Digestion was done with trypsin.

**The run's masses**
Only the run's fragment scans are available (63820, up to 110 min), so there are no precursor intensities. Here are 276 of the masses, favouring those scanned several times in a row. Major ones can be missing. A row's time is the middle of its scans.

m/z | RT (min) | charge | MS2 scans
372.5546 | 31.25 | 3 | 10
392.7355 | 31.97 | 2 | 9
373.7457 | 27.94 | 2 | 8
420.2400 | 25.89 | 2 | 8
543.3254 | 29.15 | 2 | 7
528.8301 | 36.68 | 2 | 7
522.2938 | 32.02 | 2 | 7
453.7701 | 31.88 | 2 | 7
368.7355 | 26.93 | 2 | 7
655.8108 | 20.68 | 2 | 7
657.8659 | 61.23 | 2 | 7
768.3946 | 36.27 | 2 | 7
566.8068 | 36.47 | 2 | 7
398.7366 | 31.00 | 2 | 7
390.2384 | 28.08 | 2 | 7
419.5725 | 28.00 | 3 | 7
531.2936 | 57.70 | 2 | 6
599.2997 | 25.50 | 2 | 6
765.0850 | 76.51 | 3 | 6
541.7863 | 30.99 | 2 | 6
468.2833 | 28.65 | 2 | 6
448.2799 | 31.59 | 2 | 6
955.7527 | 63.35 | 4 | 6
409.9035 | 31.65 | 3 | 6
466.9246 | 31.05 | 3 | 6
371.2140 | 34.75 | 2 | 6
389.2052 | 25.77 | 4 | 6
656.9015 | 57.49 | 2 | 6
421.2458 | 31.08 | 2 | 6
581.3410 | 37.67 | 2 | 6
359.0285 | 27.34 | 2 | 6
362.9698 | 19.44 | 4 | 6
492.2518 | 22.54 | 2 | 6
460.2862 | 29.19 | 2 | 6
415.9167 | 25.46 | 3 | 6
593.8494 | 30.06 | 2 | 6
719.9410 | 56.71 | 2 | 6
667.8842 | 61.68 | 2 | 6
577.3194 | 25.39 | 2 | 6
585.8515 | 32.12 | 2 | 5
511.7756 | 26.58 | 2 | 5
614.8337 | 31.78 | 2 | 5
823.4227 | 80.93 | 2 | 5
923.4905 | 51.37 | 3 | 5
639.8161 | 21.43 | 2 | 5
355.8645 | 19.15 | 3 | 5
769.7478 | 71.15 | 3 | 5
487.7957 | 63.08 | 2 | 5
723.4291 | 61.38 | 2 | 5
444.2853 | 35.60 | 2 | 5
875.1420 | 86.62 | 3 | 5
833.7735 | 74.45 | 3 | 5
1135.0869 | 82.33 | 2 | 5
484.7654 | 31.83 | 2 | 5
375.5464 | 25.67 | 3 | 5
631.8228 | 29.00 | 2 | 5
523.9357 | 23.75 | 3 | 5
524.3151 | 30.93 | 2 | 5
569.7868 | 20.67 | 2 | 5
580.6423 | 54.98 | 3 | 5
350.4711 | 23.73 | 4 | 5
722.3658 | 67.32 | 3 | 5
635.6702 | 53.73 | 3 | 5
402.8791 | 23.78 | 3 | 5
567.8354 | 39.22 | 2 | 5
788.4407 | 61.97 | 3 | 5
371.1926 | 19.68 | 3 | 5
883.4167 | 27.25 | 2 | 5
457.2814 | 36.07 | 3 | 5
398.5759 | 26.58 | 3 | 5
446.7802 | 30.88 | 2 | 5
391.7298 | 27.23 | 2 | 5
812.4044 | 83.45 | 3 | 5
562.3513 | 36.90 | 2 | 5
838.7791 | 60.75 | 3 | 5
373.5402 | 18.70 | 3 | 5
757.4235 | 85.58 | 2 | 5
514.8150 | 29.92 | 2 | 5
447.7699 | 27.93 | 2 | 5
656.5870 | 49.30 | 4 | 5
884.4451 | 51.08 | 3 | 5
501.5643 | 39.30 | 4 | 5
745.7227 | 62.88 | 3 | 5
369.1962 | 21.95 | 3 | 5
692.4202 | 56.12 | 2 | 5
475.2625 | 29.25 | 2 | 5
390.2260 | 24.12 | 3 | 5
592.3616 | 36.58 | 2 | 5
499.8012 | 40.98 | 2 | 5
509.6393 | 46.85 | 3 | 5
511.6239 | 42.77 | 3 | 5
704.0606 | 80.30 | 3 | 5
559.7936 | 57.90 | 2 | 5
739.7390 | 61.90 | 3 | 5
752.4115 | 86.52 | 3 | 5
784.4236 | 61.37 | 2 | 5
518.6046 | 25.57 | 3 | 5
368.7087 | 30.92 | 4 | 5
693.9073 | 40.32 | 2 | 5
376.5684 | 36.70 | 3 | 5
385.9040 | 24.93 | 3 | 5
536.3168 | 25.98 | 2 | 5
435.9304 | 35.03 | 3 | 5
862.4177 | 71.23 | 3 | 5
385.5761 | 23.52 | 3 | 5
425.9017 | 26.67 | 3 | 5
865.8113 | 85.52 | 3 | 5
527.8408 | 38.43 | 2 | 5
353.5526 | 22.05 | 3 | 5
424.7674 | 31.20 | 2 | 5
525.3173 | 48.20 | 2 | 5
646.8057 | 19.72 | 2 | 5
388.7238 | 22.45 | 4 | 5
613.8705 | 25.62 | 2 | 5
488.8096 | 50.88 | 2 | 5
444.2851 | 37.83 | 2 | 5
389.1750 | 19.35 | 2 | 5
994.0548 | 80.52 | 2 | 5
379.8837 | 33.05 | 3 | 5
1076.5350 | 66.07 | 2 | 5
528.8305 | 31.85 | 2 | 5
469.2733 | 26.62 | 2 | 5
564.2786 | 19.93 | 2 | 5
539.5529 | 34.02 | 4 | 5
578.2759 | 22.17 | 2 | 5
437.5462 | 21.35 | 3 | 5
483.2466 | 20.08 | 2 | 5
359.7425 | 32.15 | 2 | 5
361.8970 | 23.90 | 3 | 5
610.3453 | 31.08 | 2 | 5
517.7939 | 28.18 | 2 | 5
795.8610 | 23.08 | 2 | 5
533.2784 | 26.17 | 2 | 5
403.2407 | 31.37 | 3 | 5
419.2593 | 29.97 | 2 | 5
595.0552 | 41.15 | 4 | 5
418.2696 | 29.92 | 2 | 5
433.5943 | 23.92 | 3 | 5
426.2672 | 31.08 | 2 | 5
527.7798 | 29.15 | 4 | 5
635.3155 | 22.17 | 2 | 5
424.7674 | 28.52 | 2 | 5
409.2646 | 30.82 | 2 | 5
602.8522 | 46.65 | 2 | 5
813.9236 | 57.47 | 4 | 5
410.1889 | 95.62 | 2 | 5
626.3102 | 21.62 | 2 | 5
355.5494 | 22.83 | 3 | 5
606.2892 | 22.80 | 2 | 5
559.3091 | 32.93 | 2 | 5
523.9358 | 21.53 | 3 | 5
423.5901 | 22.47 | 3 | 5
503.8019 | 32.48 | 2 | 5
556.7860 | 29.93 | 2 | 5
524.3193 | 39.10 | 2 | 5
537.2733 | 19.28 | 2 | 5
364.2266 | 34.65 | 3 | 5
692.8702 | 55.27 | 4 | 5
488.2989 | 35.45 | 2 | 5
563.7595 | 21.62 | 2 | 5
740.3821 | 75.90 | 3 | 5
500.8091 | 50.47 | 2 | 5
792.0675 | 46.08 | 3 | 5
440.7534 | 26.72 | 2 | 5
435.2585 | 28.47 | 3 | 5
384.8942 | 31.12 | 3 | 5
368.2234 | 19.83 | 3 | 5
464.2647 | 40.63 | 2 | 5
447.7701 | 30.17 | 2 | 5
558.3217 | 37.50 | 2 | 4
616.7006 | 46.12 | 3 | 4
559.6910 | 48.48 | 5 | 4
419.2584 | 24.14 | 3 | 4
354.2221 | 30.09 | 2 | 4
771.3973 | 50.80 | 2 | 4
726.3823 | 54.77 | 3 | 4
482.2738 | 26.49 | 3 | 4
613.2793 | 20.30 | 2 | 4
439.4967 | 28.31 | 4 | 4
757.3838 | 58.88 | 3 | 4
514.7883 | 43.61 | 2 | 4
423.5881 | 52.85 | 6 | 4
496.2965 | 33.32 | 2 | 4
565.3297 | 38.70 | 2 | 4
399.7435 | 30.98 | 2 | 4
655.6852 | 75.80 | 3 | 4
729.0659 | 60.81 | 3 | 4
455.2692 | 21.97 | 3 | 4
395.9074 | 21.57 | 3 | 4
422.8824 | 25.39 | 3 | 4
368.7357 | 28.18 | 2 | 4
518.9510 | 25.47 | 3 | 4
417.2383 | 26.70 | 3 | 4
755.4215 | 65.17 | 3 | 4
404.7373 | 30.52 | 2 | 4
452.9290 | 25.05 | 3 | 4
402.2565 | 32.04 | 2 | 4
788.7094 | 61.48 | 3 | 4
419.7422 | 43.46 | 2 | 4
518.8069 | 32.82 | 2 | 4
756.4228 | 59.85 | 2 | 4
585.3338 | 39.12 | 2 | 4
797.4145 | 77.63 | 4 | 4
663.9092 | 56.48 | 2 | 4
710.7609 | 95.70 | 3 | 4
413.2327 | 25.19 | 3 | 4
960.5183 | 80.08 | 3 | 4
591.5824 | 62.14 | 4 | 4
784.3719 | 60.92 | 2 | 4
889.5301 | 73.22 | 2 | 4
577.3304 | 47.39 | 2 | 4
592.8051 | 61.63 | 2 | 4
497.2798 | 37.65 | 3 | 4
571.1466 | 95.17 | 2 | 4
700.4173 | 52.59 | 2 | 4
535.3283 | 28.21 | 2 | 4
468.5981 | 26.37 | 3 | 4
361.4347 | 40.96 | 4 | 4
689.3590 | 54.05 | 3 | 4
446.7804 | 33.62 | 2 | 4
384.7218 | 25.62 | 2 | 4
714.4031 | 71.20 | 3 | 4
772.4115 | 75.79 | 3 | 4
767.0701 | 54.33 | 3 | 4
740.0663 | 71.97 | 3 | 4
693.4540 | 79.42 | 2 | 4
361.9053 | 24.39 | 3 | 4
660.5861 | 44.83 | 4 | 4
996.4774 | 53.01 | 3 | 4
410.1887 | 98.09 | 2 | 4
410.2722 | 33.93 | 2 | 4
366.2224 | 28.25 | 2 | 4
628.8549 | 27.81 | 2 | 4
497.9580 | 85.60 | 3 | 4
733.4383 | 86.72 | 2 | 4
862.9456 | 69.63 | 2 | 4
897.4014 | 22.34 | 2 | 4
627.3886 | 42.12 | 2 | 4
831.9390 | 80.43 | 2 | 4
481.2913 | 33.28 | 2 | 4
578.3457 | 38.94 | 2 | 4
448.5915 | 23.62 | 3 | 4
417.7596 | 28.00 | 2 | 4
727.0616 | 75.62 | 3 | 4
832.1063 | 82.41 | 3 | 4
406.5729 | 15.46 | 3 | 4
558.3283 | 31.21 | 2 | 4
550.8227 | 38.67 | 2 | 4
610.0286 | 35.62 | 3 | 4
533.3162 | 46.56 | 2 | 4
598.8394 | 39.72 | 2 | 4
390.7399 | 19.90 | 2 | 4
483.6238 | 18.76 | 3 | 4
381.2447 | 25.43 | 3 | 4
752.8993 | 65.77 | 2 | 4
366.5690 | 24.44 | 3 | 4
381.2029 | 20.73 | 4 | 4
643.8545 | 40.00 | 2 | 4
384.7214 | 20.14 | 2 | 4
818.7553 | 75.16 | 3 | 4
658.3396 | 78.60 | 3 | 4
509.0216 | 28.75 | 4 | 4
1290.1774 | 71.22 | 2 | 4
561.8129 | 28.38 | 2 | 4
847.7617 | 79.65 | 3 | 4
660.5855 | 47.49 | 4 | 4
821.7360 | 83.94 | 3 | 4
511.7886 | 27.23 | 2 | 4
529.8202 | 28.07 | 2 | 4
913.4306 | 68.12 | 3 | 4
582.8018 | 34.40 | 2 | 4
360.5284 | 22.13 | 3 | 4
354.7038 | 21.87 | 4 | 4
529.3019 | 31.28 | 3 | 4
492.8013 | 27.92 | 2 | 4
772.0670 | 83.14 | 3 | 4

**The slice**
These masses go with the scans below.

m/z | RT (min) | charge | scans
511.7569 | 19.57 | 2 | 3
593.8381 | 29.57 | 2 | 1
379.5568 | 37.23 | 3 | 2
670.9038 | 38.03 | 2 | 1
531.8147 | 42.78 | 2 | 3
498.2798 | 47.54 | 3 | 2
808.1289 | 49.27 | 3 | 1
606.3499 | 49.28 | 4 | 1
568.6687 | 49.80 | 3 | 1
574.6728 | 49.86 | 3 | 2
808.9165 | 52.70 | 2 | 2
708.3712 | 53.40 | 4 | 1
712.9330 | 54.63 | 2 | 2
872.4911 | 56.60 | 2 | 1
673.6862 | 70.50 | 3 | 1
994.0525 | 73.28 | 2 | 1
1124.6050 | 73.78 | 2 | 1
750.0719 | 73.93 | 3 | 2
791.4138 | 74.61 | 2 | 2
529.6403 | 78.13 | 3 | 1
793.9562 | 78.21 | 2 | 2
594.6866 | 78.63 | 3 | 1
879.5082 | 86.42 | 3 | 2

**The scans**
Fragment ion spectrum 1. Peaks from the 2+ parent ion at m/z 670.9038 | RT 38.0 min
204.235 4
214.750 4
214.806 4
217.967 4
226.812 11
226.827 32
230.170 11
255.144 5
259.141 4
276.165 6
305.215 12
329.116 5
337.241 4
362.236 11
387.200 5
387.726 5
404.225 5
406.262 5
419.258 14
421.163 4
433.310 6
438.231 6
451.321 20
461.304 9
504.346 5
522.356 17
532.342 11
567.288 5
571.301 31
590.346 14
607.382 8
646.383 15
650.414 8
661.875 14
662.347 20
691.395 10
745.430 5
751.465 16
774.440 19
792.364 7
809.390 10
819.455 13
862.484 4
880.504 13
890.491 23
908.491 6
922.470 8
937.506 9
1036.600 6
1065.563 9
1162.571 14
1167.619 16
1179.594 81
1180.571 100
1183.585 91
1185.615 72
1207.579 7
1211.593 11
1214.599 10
Ranking: {"(tmtpro)-GVETQAK(tmtpro)": 0.99}
What each peak is:
890.491	b6+
451.321	y1+
522.356	y2+
751.465	y4+
590.346	b3+
819.455	b5+
880.504	y5+
305.215	tag ion
362.236	b1+
691.395	b4+
461.304	b2+
650.414	y3+
433.310	a2+
504.346	y2-H2O+
Probably mixed in: (tmtpro)-NLNQYQTR/2 at m/z 670.86, with y2+ 276.165, y3+ 404.225, b2+ 532.342, y4+ 567.288, b3+ 646.383, b4+ 774.440, y6+ 809.390, y7+ 922.470, b5+ 937.506, b6+ 1065.563

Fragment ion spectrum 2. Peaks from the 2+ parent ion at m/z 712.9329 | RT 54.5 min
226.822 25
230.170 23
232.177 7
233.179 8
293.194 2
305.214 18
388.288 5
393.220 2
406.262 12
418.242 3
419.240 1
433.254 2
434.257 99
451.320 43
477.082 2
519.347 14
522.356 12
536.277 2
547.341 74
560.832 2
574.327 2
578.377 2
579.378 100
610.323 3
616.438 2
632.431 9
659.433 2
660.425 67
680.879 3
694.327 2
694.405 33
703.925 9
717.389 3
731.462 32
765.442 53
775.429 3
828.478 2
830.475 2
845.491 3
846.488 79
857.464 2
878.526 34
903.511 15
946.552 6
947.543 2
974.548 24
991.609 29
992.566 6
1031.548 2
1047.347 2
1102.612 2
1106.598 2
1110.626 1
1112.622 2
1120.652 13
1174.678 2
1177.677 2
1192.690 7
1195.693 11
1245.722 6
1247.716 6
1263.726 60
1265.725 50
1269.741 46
Ranking: {"(tmtpro)-EIIADGAK(tmtpro)": 0.99}
What each peak is:
579.378	y3+
434.257	b1+
846.488	b5+
547.341	b2+
660.425	b3+
765.442	y5+
451.320	y1+
878.526	y6+
694.405	y4+
731.462	b4+
991.609	y7+
974.548	b7+
305.214	tag ion
903.511	b6+
519.347	a2+
522.356	y2+
406.262	a1+
632.431	a3+
703.925	precursor-H2O++
946.552	a7+
828.478	b5-H2O+

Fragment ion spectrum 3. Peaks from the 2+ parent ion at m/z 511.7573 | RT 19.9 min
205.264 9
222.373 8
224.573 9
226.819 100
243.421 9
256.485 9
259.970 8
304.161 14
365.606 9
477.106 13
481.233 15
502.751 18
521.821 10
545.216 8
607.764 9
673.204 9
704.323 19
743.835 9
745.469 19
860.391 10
Ranking: unassigned

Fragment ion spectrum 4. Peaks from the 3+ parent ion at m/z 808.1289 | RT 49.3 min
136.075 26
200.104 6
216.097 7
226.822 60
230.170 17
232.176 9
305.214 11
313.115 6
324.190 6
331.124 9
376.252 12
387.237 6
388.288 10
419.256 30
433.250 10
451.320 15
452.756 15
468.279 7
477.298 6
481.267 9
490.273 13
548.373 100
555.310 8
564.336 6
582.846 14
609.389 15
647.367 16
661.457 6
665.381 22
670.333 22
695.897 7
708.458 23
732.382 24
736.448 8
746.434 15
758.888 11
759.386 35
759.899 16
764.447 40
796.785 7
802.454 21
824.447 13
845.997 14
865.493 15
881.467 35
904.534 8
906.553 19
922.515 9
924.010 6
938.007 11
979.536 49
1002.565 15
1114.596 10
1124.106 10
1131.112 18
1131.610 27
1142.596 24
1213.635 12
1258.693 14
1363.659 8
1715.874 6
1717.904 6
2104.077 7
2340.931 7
Ranking: {"(tmtpro)-NPTDK(tmtpro)PEQENIPK(tmtpro)": 0.99}
What each peak is:
548.373	y2+
881.467	b10++
419.256	b1+
732.382	b4+
802.454	precursor-NH3+++
746.434	int. PTDK(tmtpro)
1002.565	y12++
451.320	y1+
1258.693	y8+
845.997	y9++
582.846	b5++
824.447	b9++
305.214	tag ion
938.007	b11++
904.534	y5+
695.897	b7++
661.457	y3+

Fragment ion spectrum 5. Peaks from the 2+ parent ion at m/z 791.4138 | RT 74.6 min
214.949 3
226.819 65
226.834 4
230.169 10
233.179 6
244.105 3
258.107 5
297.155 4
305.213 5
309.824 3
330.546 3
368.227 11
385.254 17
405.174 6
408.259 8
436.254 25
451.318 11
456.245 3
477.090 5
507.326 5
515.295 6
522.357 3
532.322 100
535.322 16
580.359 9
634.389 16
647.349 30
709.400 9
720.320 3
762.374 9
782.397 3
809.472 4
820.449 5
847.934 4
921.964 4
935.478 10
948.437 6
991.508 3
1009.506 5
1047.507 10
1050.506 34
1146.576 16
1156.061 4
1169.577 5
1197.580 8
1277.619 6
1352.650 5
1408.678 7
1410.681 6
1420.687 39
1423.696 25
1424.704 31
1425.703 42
Ranking: {"(tmtpro)-MVVGEDDFPIR": 0.99}
What each peak is:
532.322	y4+
1050.506	b7+
647.349	y5+
436.254	b1+
385.254	y3+
535.322	b2+
1146.576	y10+
634.389	b3+
368.227	y3-NH3+
1047.507	y9+
935.478	b6+
762.374	y6+
408.259	a1+
1197.580	b8+
948.437	y8+
515.295	y4-NH3+
305.213	tag ion
507.326	a2+
820.449	b5+
1169.577	a8+

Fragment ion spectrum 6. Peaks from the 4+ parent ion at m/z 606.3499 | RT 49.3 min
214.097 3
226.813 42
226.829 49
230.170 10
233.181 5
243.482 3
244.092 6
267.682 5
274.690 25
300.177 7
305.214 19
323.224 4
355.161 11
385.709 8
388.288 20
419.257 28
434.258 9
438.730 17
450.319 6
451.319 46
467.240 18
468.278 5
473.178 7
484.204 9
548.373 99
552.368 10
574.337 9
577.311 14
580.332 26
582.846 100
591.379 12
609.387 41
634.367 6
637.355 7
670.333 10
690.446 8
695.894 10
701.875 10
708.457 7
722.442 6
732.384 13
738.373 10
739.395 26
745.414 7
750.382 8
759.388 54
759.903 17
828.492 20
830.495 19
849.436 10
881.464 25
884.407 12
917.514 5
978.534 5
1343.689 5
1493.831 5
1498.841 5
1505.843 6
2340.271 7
The same neutral mass as scan 4, at another charge and at about the same time. Recurring here: that scan's b1+, b4+, b5++, b7++, b10++, y1+ and y2+.
Ranking: {"(tmtpro)-NPTDK(tmtpro)PEQENIPK(tmtpro)": 0.99}
What each peak is:
582.846	b5++
548.373	y2+
451.319	y1+
419.257	b1+
274.690	y2++
881.464	b10++
305.214	tag ion
732.384	b4+
355.161	int. PEQ
695.894	b7++
574.337	b5-NH3++
484.204	int. PEQE

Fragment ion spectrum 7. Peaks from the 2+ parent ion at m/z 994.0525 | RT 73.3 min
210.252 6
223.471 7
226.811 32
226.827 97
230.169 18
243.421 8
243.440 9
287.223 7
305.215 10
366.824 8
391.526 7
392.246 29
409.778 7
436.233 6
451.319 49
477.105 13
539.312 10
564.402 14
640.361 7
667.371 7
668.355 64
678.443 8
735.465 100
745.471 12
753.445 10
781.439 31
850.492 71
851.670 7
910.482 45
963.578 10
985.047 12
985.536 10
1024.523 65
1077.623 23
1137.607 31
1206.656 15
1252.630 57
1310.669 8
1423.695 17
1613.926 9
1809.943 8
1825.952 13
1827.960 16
Ranking: {"(tmtpro)-SFEIENLN(deam)GNIK(tmtpro)": 0.99}
What each peak is:
735.465	y4+
850.492	y5+
1024.523	b6+
668.355	b3+
1252.630	b8+
451.319	y1+
910.482	b5+
1137.607	b7+
781.439	b4+
392.246	b1+
1077.623	y7+
1423.695	b10+
1206.656	y8+
564.402	y2+
985.047	precursor-H2O++
305.215	tag ion
985.536	precursor-NH3++
963.578	y6+
539.312	b2+
753.445	a4+
678.443	y3+
640.361	a3+

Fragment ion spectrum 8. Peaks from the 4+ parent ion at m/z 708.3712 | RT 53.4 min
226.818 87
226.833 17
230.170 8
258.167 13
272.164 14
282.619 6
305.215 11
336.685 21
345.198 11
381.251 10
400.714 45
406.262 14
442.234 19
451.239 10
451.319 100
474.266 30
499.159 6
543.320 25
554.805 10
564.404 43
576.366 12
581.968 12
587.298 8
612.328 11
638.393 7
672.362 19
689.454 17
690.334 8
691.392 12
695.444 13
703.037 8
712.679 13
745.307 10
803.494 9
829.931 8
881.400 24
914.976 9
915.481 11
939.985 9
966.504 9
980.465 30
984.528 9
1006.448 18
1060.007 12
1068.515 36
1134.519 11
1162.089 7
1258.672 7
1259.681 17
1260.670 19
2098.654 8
Ranking: {"(tmtpro)-THEQTTAAERQTTFNDMIK(tmtpro)": 0.99}
What each peak is:
451.319	y1+
400.714	b4++
564.404	y2+
1068.515	b16++
543.320	b2+
336.685	b3++
672.362	b3+
442.234	b5-H2O++
272.164	b2++
406.262	b1+
695.444	y3+
712.679	b16+++
1060.007	b16-NH3++
915.481	y13++ iso1
305.215	tag ion
451.239	b5++
914.976	y13++
587.298	b13+++
829.931	b12++

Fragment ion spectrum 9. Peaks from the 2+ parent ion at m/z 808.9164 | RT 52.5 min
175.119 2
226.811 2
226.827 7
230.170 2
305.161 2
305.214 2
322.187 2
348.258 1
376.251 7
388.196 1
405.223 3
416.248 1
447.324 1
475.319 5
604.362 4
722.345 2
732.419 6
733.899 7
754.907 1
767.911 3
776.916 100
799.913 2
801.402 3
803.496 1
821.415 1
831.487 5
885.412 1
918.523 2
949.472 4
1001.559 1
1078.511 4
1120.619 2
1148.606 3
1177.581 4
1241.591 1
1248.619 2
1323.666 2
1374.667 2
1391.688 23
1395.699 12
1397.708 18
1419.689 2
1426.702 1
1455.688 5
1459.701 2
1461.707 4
Ranking: {"(tmtpro)-AVEQVSTEM(ox)FR": 0.99}
What each peak is:
776.916	precursor-CH4SO++
376.251	b1+
732.419	b4+
831.487	b5+
475.319	b2+
1177.581	y10-CH4SO+
604.362	b3+
949.472	y8-CH4SO+
1078.511	y9-CH4SO+
405.223	y3-CH4SO+
1148.606	b8+
799.913	precursor-H2O++
322.187	y2+
1120.619	a8+
918.523	b6+
305.161	y2-NH3+
722.345	y6-CH4SO+
305.214	tag ion
175.119	y1+
348.258	a1+
447.324	a2+
803.496	a5+
821.415	y7-CH4SO+
1001.559	b7-H2O+
885.412	y7+
1241.591	y10+

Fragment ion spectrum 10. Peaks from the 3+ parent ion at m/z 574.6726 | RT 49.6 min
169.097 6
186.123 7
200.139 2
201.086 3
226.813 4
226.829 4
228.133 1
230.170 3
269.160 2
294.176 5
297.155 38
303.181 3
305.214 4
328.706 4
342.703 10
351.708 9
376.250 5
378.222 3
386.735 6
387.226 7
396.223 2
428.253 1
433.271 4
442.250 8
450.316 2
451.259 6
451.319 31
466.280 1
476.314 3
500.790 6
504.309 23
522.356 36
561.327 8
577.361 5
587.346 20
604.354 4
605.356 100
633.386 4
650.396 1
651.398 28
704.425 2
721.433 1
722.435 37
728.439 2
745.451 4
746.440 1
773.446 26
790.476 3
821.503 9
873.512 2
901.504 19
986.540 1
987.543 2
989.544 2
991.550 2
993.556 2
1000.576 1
Ranking: {"(tmtpro)-AGATPAQVAEAK(tmtpro)": 0.99}
What each peak is:
605.356	b4+
297.155	int. PAQ
722.435	y4+
522.356	y2+
451.319	y1+
651.398	y3+
773.446	b6+
504.309	b3+
587.346	b4-H2O+
901.504	b7+
821.503	y5+
169.097	int. PA
577.361	a4+
376.250	b1+
633.386	y3-H2O+
433.271	b2+
305.214	tag ion
745.451	a6+
201.086	int. AE
476.314	a3+
396.223	int. PAQV
704.425	y4-H2O+
873.512	a7+
200.139	int. QV-CO
228.133	int. QV
1000.576	b8+
466.280	y6-H2O++

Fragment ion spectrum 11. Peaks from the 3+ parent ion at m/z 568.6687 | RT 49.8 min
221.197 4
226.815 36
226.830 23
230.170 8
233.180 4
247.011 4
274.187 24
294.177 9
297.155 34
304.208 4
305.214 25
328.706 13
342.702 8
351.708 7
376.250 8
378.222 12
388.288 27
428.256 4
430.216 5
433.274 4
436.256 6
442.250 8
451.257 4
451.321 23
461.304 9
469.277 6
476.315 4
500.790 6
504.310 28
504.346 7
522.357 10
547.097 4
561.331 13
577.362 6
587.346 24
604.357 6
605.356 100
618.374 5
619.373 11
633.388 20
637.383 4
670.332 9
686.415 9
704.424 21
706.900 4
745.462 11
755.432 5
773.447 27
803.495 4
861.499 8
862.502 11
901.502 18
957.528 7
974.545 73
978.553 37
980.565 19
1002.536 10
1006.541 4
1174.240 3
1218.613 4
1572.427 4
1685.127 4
Relative to scan 10, the neutral mass is about 18.01 Da lighter. Shared peaks include scan 10's b1+, b2+, b3+, b4+, b6+, b7+, y1+ and y2+. Moved by the same mass: that scan's y3+ to 633.388, y4+ to 704.424, y5+ to 803.495.
Ranking: {"(tmtpro)-AGATPAQVAE(-h2o)AK(tmtpro)": 0.90}
What each peak is:
605.356	b4+
297.155	int. PAQ
504.310	b3+
773.447	b6+
305.214	tag ion
587.346	b4-H2O+
451.321	y1+
704.424	y4+
633.388	y3+
901.502	b7+
522.357	y2+
686.415	y4-H2O+
376.250	b1+
504.346	y2-H2O+
577.362	a4+
755.432	b6-H2O+
433.274	b2+
803.495	y5+
476.315	a3+

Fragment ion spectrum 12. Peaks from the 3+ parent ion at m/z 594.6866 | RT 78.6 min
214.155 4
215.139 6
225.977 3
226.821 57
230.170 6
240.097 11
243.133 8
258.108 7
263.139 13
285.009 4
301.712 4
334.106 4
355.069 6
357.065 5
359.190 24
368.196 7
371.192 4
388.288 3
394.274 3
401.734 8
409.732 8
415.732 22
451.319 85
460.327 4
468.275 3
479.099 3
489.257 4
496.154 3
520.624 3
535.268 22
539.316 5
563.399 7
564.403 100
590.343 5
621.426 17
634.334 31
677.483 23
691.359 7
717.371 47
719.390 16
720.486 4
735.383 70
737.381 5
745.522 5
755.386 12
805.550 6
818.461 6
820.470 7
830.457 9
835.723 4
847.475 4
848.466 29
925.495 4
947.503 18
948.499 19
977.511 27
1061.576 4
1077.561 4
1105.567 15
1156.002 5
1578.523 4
Ranking: {"(tmtpro)-DDVTLEQIIK(tmtpro)": 0.99}
What each peak is:
564.403	y2+
451.319	y1+
735.383	b4+
717.371	b4-H2O+
634.334	b3+
848.466	b5+
977.511	b6+
677.483	y3+
535.268	b2+
1105.567	b7+
240.097	int. EQ-H2O
830.457	b5-H2O+
243.133	int. LE
258.108	int. EQ
820.470	a5+
805.550	y4+
215.139	int. TL
371.192	int. LEQ

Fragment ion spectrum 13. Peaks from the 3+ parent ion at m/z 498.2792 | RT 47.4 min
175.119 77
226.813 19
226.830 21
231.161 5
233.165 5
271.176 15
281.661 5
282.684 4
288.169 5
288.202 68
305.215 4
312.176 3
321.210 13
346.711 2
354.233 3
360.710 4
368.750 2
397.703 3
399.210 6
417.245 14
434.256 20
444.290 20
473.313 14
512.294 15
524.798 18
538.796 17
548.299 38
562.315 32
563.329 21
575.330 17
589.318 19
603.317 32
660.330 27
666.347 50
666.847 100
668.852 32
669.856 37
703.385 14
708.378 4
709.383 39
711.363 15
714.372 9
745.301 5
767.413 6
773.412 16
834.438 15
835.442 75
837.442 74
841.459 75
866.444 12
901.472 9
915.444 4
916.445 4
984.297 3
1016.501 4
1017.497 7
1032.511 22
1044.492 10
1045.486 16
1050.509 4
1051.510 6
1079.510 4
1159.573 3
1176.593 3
Ranking: {"(tmtpro)-RMQLNEELR": 0.99}
What each peak is:
175.119	y1+
288.202	y2+
603.317	b7++
660.330	y5+
1032.511	y8+
538.796	b6++
575.330	b2-NH3+
773.412	y6+
271.176	y2-NH3+
417.245	y3+
703.385	b3-NH3+
901.472	y7+
288.169	b2-NH3++
231.161	b1++
305.215	tag ion
360.710	b3++
Probably mixed in: (tmtpro)-DAGYTAVISHR/3 at m/z 498.61, with y2+ 312.176, y3+ 399.210, y4+ 512.294, b3+ 548.299, b4+ 711.363

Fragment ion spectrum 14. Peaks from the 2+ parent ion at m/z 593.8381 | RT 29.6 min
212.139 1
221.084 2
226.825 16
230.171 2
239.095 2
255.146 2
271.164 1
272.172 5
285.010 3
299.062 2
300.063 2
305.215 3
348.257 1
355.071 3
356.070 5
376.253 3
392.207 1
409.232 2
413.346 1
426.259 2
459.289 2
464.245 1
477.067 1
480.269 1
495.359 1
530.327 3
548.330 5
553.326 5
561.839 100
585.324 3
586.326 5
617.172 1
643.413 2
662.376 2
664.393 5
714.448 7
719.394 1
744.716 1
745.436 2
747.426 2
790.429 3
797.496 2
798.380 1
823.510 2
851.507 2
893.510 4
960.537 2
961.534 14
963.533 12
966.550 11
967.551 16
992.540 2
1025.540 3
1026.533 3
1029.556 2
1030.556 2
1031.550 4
Ranking: {"(tmtpro)-AM(ox)AIAHPR": 0.45, "(tmtpro)-AM(ox)ALAHPR": 0.45}
These differ only by I and L, which have the same mass.
What each peak is (best match):
561.839	precursor-CH4SO++
714.448	b5-CH4SO+
272.172	y2+
664.393	y6+
376.253	b1+
585.324	precursor-NH3++
305.215	tag ion
530.327	b3-CH4SO+
255.146	y2-NH3+
643.413	b4-CH4SO+
747.426	y7-CH4SO+
409.232	y3+
459.289	b2-CH4SO+
851.507	b6-CH4SO+
480.269	y4+
392.207	y3-NH3+
348.257	a1+

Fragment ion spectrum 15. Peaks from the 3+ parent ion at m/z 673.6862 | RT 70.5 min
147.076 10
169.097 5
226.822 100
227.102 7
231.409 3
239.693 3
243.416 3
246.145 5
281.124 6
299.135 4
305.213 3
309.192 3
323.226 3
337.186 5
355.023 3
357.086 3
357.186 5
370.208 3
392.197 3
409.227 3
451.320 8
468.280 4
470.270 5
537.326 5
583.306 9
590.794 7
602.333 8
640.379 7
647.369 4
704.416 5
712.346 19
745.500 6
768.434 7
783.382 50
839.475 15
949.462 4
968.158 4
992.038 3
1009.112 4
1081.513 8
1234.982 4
Ranking: {"(tmtpro)-YDEAPSNVAQAVIE(-h2o)AR": 0.85}
What each peak is:
783.382	b4+
712.346	b3+
839.475	y8+
583.306	b2+
1081.513	b7+
768.434	y7+
640.379	y6+
281.124	int. PSN-H2O
357.186	y3+
470.270	y4+
299.135	int. PSN
468.280	b1+
949.462	b6-H2O+
370.208	int. VAQA
305.213	tag ion

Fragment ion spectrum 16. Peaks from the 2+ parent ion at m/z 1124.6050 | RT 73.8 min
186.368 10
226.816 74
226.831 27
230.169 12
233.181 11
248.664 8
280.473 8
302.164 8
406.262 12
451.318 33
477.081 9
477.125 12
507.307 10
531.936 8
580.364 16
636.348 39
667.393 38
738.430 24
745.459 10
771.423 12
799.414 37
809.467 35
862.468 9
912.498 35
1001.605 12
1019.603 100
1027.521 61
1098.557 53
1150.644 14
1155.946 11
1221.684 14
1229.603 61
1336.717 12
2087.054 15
Ranking: {"(tmtpro)-TTEYIDAMPIAASEK(tmtpro)": 0.99}
What each peak is:
1019.603	y7+
1027.521	b6+
1229.603	b8+
1098.557	b7+
636.348	b3+
667.393	y3+
799.414	b4+
912.498	b5+
809.467	y5+
451.318	y1+
738.430	y4+
580.364	y2+
1150.644	y8+
1221.684	y9+
771.423	a4+
1336.717	y10+
406.262	b1+
507.307	b2+

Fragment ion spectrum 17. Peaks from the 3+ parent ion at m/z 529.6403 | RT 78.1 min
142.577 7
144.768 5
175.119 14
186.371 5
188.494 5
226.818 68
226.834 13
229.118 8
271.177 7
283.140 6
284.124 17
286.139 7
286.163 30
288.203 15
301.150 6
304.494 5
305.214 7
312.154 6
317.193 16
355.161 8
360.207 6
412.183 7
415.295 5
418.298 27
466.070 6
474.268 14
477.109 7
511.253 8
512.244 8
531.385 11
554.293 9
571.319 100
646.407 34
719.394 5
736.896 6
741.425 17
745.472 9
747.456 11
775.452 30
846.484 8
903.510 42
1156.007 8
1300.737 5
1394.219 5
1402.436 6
Ranking: {"(tmtpro)-ILDEAGLPGELR": 0.99}
What each peak is:
571.319	y5+
903.510	b6+
646.407	b3+
775.452	b4+
286.163	y5++
418.298	b1+
741.425	y7+
284.124	int. PGE
288.203	y2+
474.268	y4+
175.119	y1+
531.385	b2+
747.456	a4+
554.293	y5-NH3+
846.484	b5+
229.118	int. LD
305.214	tag ion
271.177	y2-NH3+

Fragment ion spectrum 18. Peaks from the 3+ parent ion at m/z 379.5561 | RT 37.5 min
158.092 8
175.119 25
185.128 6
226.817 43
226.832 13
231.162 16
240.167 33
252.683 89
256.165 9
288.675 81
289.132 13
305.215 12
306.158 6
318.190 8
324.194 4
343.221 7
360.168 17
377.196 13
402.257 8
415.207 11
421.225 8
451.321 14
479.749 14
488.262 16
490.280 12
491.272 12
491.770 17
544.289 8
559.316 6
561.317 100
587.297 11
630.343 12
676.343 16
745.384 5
Ranking: {"(tmtpro)-RN(deam)ALAMR": 0.99}
What each peak is:
561.317	y5+
288.675	b2++
175.119	y1+
360.168	y3-NH3+
231.162	b1++
676.343	y6+
377.196	y3+
289.132	y2-NH3+
490.280	y4+
305.215	tag ion
256.165	int. ALA
158.092	y1-NH3+
544.289	y5-NH3+
559.316	b2-NH3+
306.158	y2+
185.128	int. AL
324.194	b3++

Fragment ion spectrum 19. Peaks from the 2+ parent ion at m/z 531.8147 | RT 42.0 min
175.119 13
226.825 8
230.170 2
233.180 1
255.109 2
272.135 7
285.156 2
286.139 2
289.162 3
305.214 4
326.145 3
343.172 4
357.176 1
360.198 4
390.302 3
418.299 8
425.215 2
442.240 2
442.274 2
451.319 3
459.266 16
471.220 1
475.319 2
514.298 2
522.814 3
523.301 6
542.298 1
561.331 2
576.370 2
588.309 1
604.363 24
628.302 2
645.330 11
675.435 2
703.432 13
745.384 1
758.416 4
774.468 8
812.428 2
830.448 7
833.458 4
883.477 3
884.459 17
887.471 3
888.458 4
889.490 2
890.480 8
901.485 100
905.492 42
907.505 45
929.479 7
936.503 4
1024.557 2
Ranking: {"(tmtpro)-IGEVANR": 0.99}
What each peak is:
604.363	b3+
459.266	y4+
175.119	y1+
703.432	b4+
645.330	y6+
774.468	b5+
418.299	b1+
272.135	y2-NH3+
523.301	precursor-NH3++
305.214	tag ion
360.198	y3+
343.172	y3-NH3+
390.302	a1+
522.814	precursor-H2O++
289.162	y2+
475.319	b2+
576.370	a3+
286.139	int. GEV
675.435	a4+
285.156	int. VAN
628.302	y6-NH3+
442.240	y4-NH3+
588.309	y5+
357.176	int. GEVA

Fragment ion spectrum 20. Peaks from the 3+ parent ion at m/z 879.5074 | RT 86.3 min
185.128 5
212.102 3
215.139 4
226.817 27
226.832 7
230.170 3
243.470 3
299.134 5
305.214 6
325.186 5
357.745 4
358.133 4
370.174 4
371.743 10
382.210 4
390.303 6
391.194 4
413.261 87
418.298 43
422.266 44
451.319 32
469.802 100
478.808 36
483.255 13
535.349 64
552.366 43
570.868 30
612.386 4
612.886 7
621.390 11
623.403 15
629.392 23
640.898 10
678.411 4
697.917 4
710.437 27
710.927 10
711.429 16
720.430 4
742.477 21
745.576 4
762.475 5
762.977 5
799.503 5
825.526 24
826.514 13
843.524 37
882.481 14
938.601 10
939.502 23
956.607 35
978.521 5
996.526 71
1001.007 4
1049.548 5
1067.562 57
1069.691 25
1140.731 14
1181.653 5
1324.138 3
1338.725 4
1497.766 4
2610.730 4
Ranking: {"(tmtpro)-LPNITILATGGTIAGGGDSATK(tmtpro)": 0.99}
What each peak is:
996.526	y8+
1067.562	y9+
552.366	y2+
418.298	b1+
843.524	b5+
956.607	b6+
451.319	y1+
710.437	y4+
1069.691	b7+
629.392	b3+
939.502	y7+
742.477	b4+
623.403	y3+
882.481	y6+
1140.731	b8+
938.601	b6-H2O+
305.214	tag ion
390.303	a1+
978.521	y8-H2O+
1049.548	y9-H2O+
185.128	int. LA
325.186	int. PNI
1338.725	y12+
215.139	int. IT
212.102	int. PN

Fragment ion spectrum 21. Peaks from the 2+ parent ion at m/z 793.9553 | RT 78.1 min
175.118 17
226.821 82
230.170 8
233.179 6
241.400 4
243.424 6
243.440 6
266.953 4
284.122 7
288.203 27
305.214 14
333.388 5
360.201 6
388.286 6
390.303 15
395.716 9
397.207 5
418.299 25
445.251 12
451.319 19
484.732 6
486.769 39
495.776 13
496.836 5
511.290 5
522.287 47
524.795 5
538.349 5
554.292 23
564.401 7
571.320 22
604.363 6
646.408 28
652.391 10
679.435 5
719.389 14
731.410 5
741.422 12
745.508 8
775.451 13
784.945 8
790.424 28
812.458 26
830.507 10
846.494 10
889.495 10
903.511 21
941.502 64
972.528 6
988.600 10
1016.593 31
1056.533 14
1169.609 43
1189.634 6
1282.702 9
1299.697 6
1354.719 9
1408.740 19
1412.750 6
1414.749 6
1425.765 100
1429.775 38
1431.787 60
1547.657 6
Same neutral mass as scan 17, at another charge and at about the same time. The peaks in common include that scan's b3+, b4+, b5+, b6+, y1+, y2+, y5+ and y7+.
Ranking: {"(tmtpro)-ILDEAGLPGELR": 0.99}
What each peak is:
941.502	y9+
1169.609	y11+
1016.593	b7+
646.408	b3+
288.203	y2+
812.458	y8+
418.299	b1+
554.292	y5-NH3+
571.320	y5+
903.511	b6+
175.118	y1+
390.303	a1+
305.214	tag ion
1056.533	y10+
775.451	b4+
741.422	y7+
988.600	a7+
846.494	b5+
784.945	precursor-H2O++
284.122	int. PGE
1299.697	b10+
397.207	int. LPGE

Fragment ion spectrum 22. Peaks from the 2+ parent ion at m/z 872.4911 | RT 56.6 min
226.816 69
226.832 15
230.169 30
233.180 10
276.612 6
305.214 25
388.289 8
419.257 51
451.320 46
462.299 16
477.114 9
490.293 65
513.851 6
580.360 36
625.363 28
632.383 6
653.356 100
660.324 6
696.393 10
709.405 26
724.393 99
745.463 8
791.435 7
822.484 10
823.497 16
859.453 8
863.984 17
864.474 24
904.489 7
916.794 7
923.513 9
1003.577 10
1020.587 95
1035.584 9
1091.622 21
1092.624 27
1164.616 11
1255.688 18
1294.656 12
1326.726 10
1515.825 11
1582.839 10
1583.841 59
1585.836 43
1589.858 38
Ranking: {"(tmtpro)-NAYAPTLEEK(tmtpro)": 0.99}
What each peak is:
653.356	b3+
724.393	b4+
1020.587	y6+
490.293	b2+
419.257	b1+
451.320	y1+
580.360	y2+
625.363	a3+
1092.624	y7+ iso1
709.405	y3+
305.214	tag ion
1091.622	y7+
863.984	precursor-NH3++
462.299	a2+
1164.616	b8+
696.393	a4+
822.484	y4+
1035.584	b7+
904.489	b6-H2O+

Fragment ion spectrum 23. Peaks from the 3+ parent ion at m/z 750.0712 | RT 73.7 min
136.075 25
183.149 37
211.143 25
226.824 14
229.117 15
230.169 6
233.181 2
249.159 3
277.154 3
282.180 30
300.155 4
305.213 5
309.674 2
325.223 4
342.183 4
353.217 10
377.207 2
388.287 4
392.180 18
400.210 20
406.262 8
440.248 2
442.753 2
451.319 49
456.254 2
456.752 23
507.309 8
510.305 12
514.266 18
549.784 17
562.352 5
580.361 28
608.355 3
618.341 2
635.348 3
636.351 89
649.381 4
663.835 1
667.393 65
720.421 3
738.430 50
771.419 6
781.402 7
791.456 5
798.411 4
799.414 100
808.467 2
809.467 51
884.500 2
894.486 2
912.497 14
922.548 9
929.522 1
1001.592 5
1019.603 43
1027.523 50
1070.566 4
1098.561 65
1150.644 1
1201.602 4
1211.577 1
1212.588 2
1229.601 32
Same neutral mass as scan 16, in a different charge state and at about the same time. The peaks in common include scan 16's b8+, y1+, y2+, y3+, y4+, y5+, y7+ and y8+.
Ranking: {"(tmtpro)-TTEYIDAMPIAASEK(tmtpro)": 0.99}
What each peak is:
799.414	b4+
636.351	b3+
1098.561	b7+
667.393	y3+
809.467	y5+
1027.523	b6+
738.430	y4+
451.319	y1+
1019.603	y7+
183.149	int. PI-CO
1229.601	b8+
282.180	int. PIA
580.361	y2+
211.143	int. PI
136.075	imm(Y)
392.180	int. YID
229.117	int. ID
912.497	b5+
510.305	y7++
353.217	int. PIAA
922.548	y6+
507.309	b2+
406.262	b1+
781.402	b4-H2O+
771.419	a4+
305.213	tag ion
791.456	y5-H2O+
1001.592	y7-H2O+
562.352	y2-H2O+
342.183	int. MPI
1070.566	a7+
1201.602	a8+
649.381	y3-H2O+
798.411	y12-NH3++
300.155	int. IDA
720.421	y4-H2O+
608.355	a3+
249.159	int. YI-CO
277.154	int. YI
618.341	b3-H2O+
440.248	int. PIAAS
884.500	a5+
894.486	b5-H2O+
1150.644	y8+

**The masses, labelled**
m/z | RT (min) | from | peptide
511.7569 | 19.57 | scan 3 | unknown
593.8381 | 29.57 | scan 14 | (tmtpro)-AM(ox)AIAHPR (I or L uncertain)
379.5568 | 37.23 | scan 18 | (tmtpro)-RN(deam)ALAMR
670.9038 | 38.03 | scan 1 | (tmtpro)-GVETQAK(tmtpro)
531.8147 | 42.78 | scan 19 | (tmtpro)-IGEVANR
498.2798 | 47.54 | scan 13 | (tmtpro)-RMQLNEELR
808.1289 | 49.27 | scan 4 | (tmtpro)-NPTDK(tmtpro)PEQENIPK(tmtpro)
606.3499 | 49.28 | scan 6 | (tmtpro)-NPTDK(tmtpro)PEQENIPK(tmtpro)
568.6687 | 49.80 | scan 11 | (tmtpro)-AGATPAQVAE(-h2o)AK(tmtpro)
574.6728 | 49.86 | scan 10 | (tmtpro)-AGATPAQVAEAK(tmtpro)
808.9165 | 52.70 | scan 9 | (tmtpro)-AVEQVSTEM(ox)FR
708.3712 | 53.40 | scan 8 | (tmtpro)-THEQTTAAERQTTFNDMIK(tmtpro)
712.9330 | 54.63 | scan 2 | (tmtpro)-EIIADGAK(tmtpro)
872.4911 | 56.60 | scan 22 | (tmtpro)-NAYAPTLEEK(tmtpro)
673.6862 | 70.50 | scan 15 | (tmtpro)-YDEAPSNVAQAVIE(-h2o)AR
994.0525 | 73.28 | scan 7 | (tmtpro)-SFEIENLN(deam)GNIK(tmtpro)
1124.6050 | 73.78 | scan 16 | (tmtpro)-TTEYIDAMPIAASEK(tmtpro)
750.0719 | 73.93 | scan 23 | (tmtpro)-TTEYIDAMPIAASEK(tmtpro)
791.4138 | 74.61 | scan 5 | (tmtpro)-MVVGEDDFPIR
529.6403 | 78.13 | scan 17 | (tmtpro)-ILDEAGLPGELR
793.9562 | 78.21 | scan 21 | (tmtpro)-ILDEAGLPGELR
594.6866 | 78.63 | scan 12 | (tmtpro)-DDVTLEQIIK(tmtpro)
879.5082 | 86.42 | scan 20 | (tmtpro)-LPNITILATGGTIAGGGDSATK(tmtpro)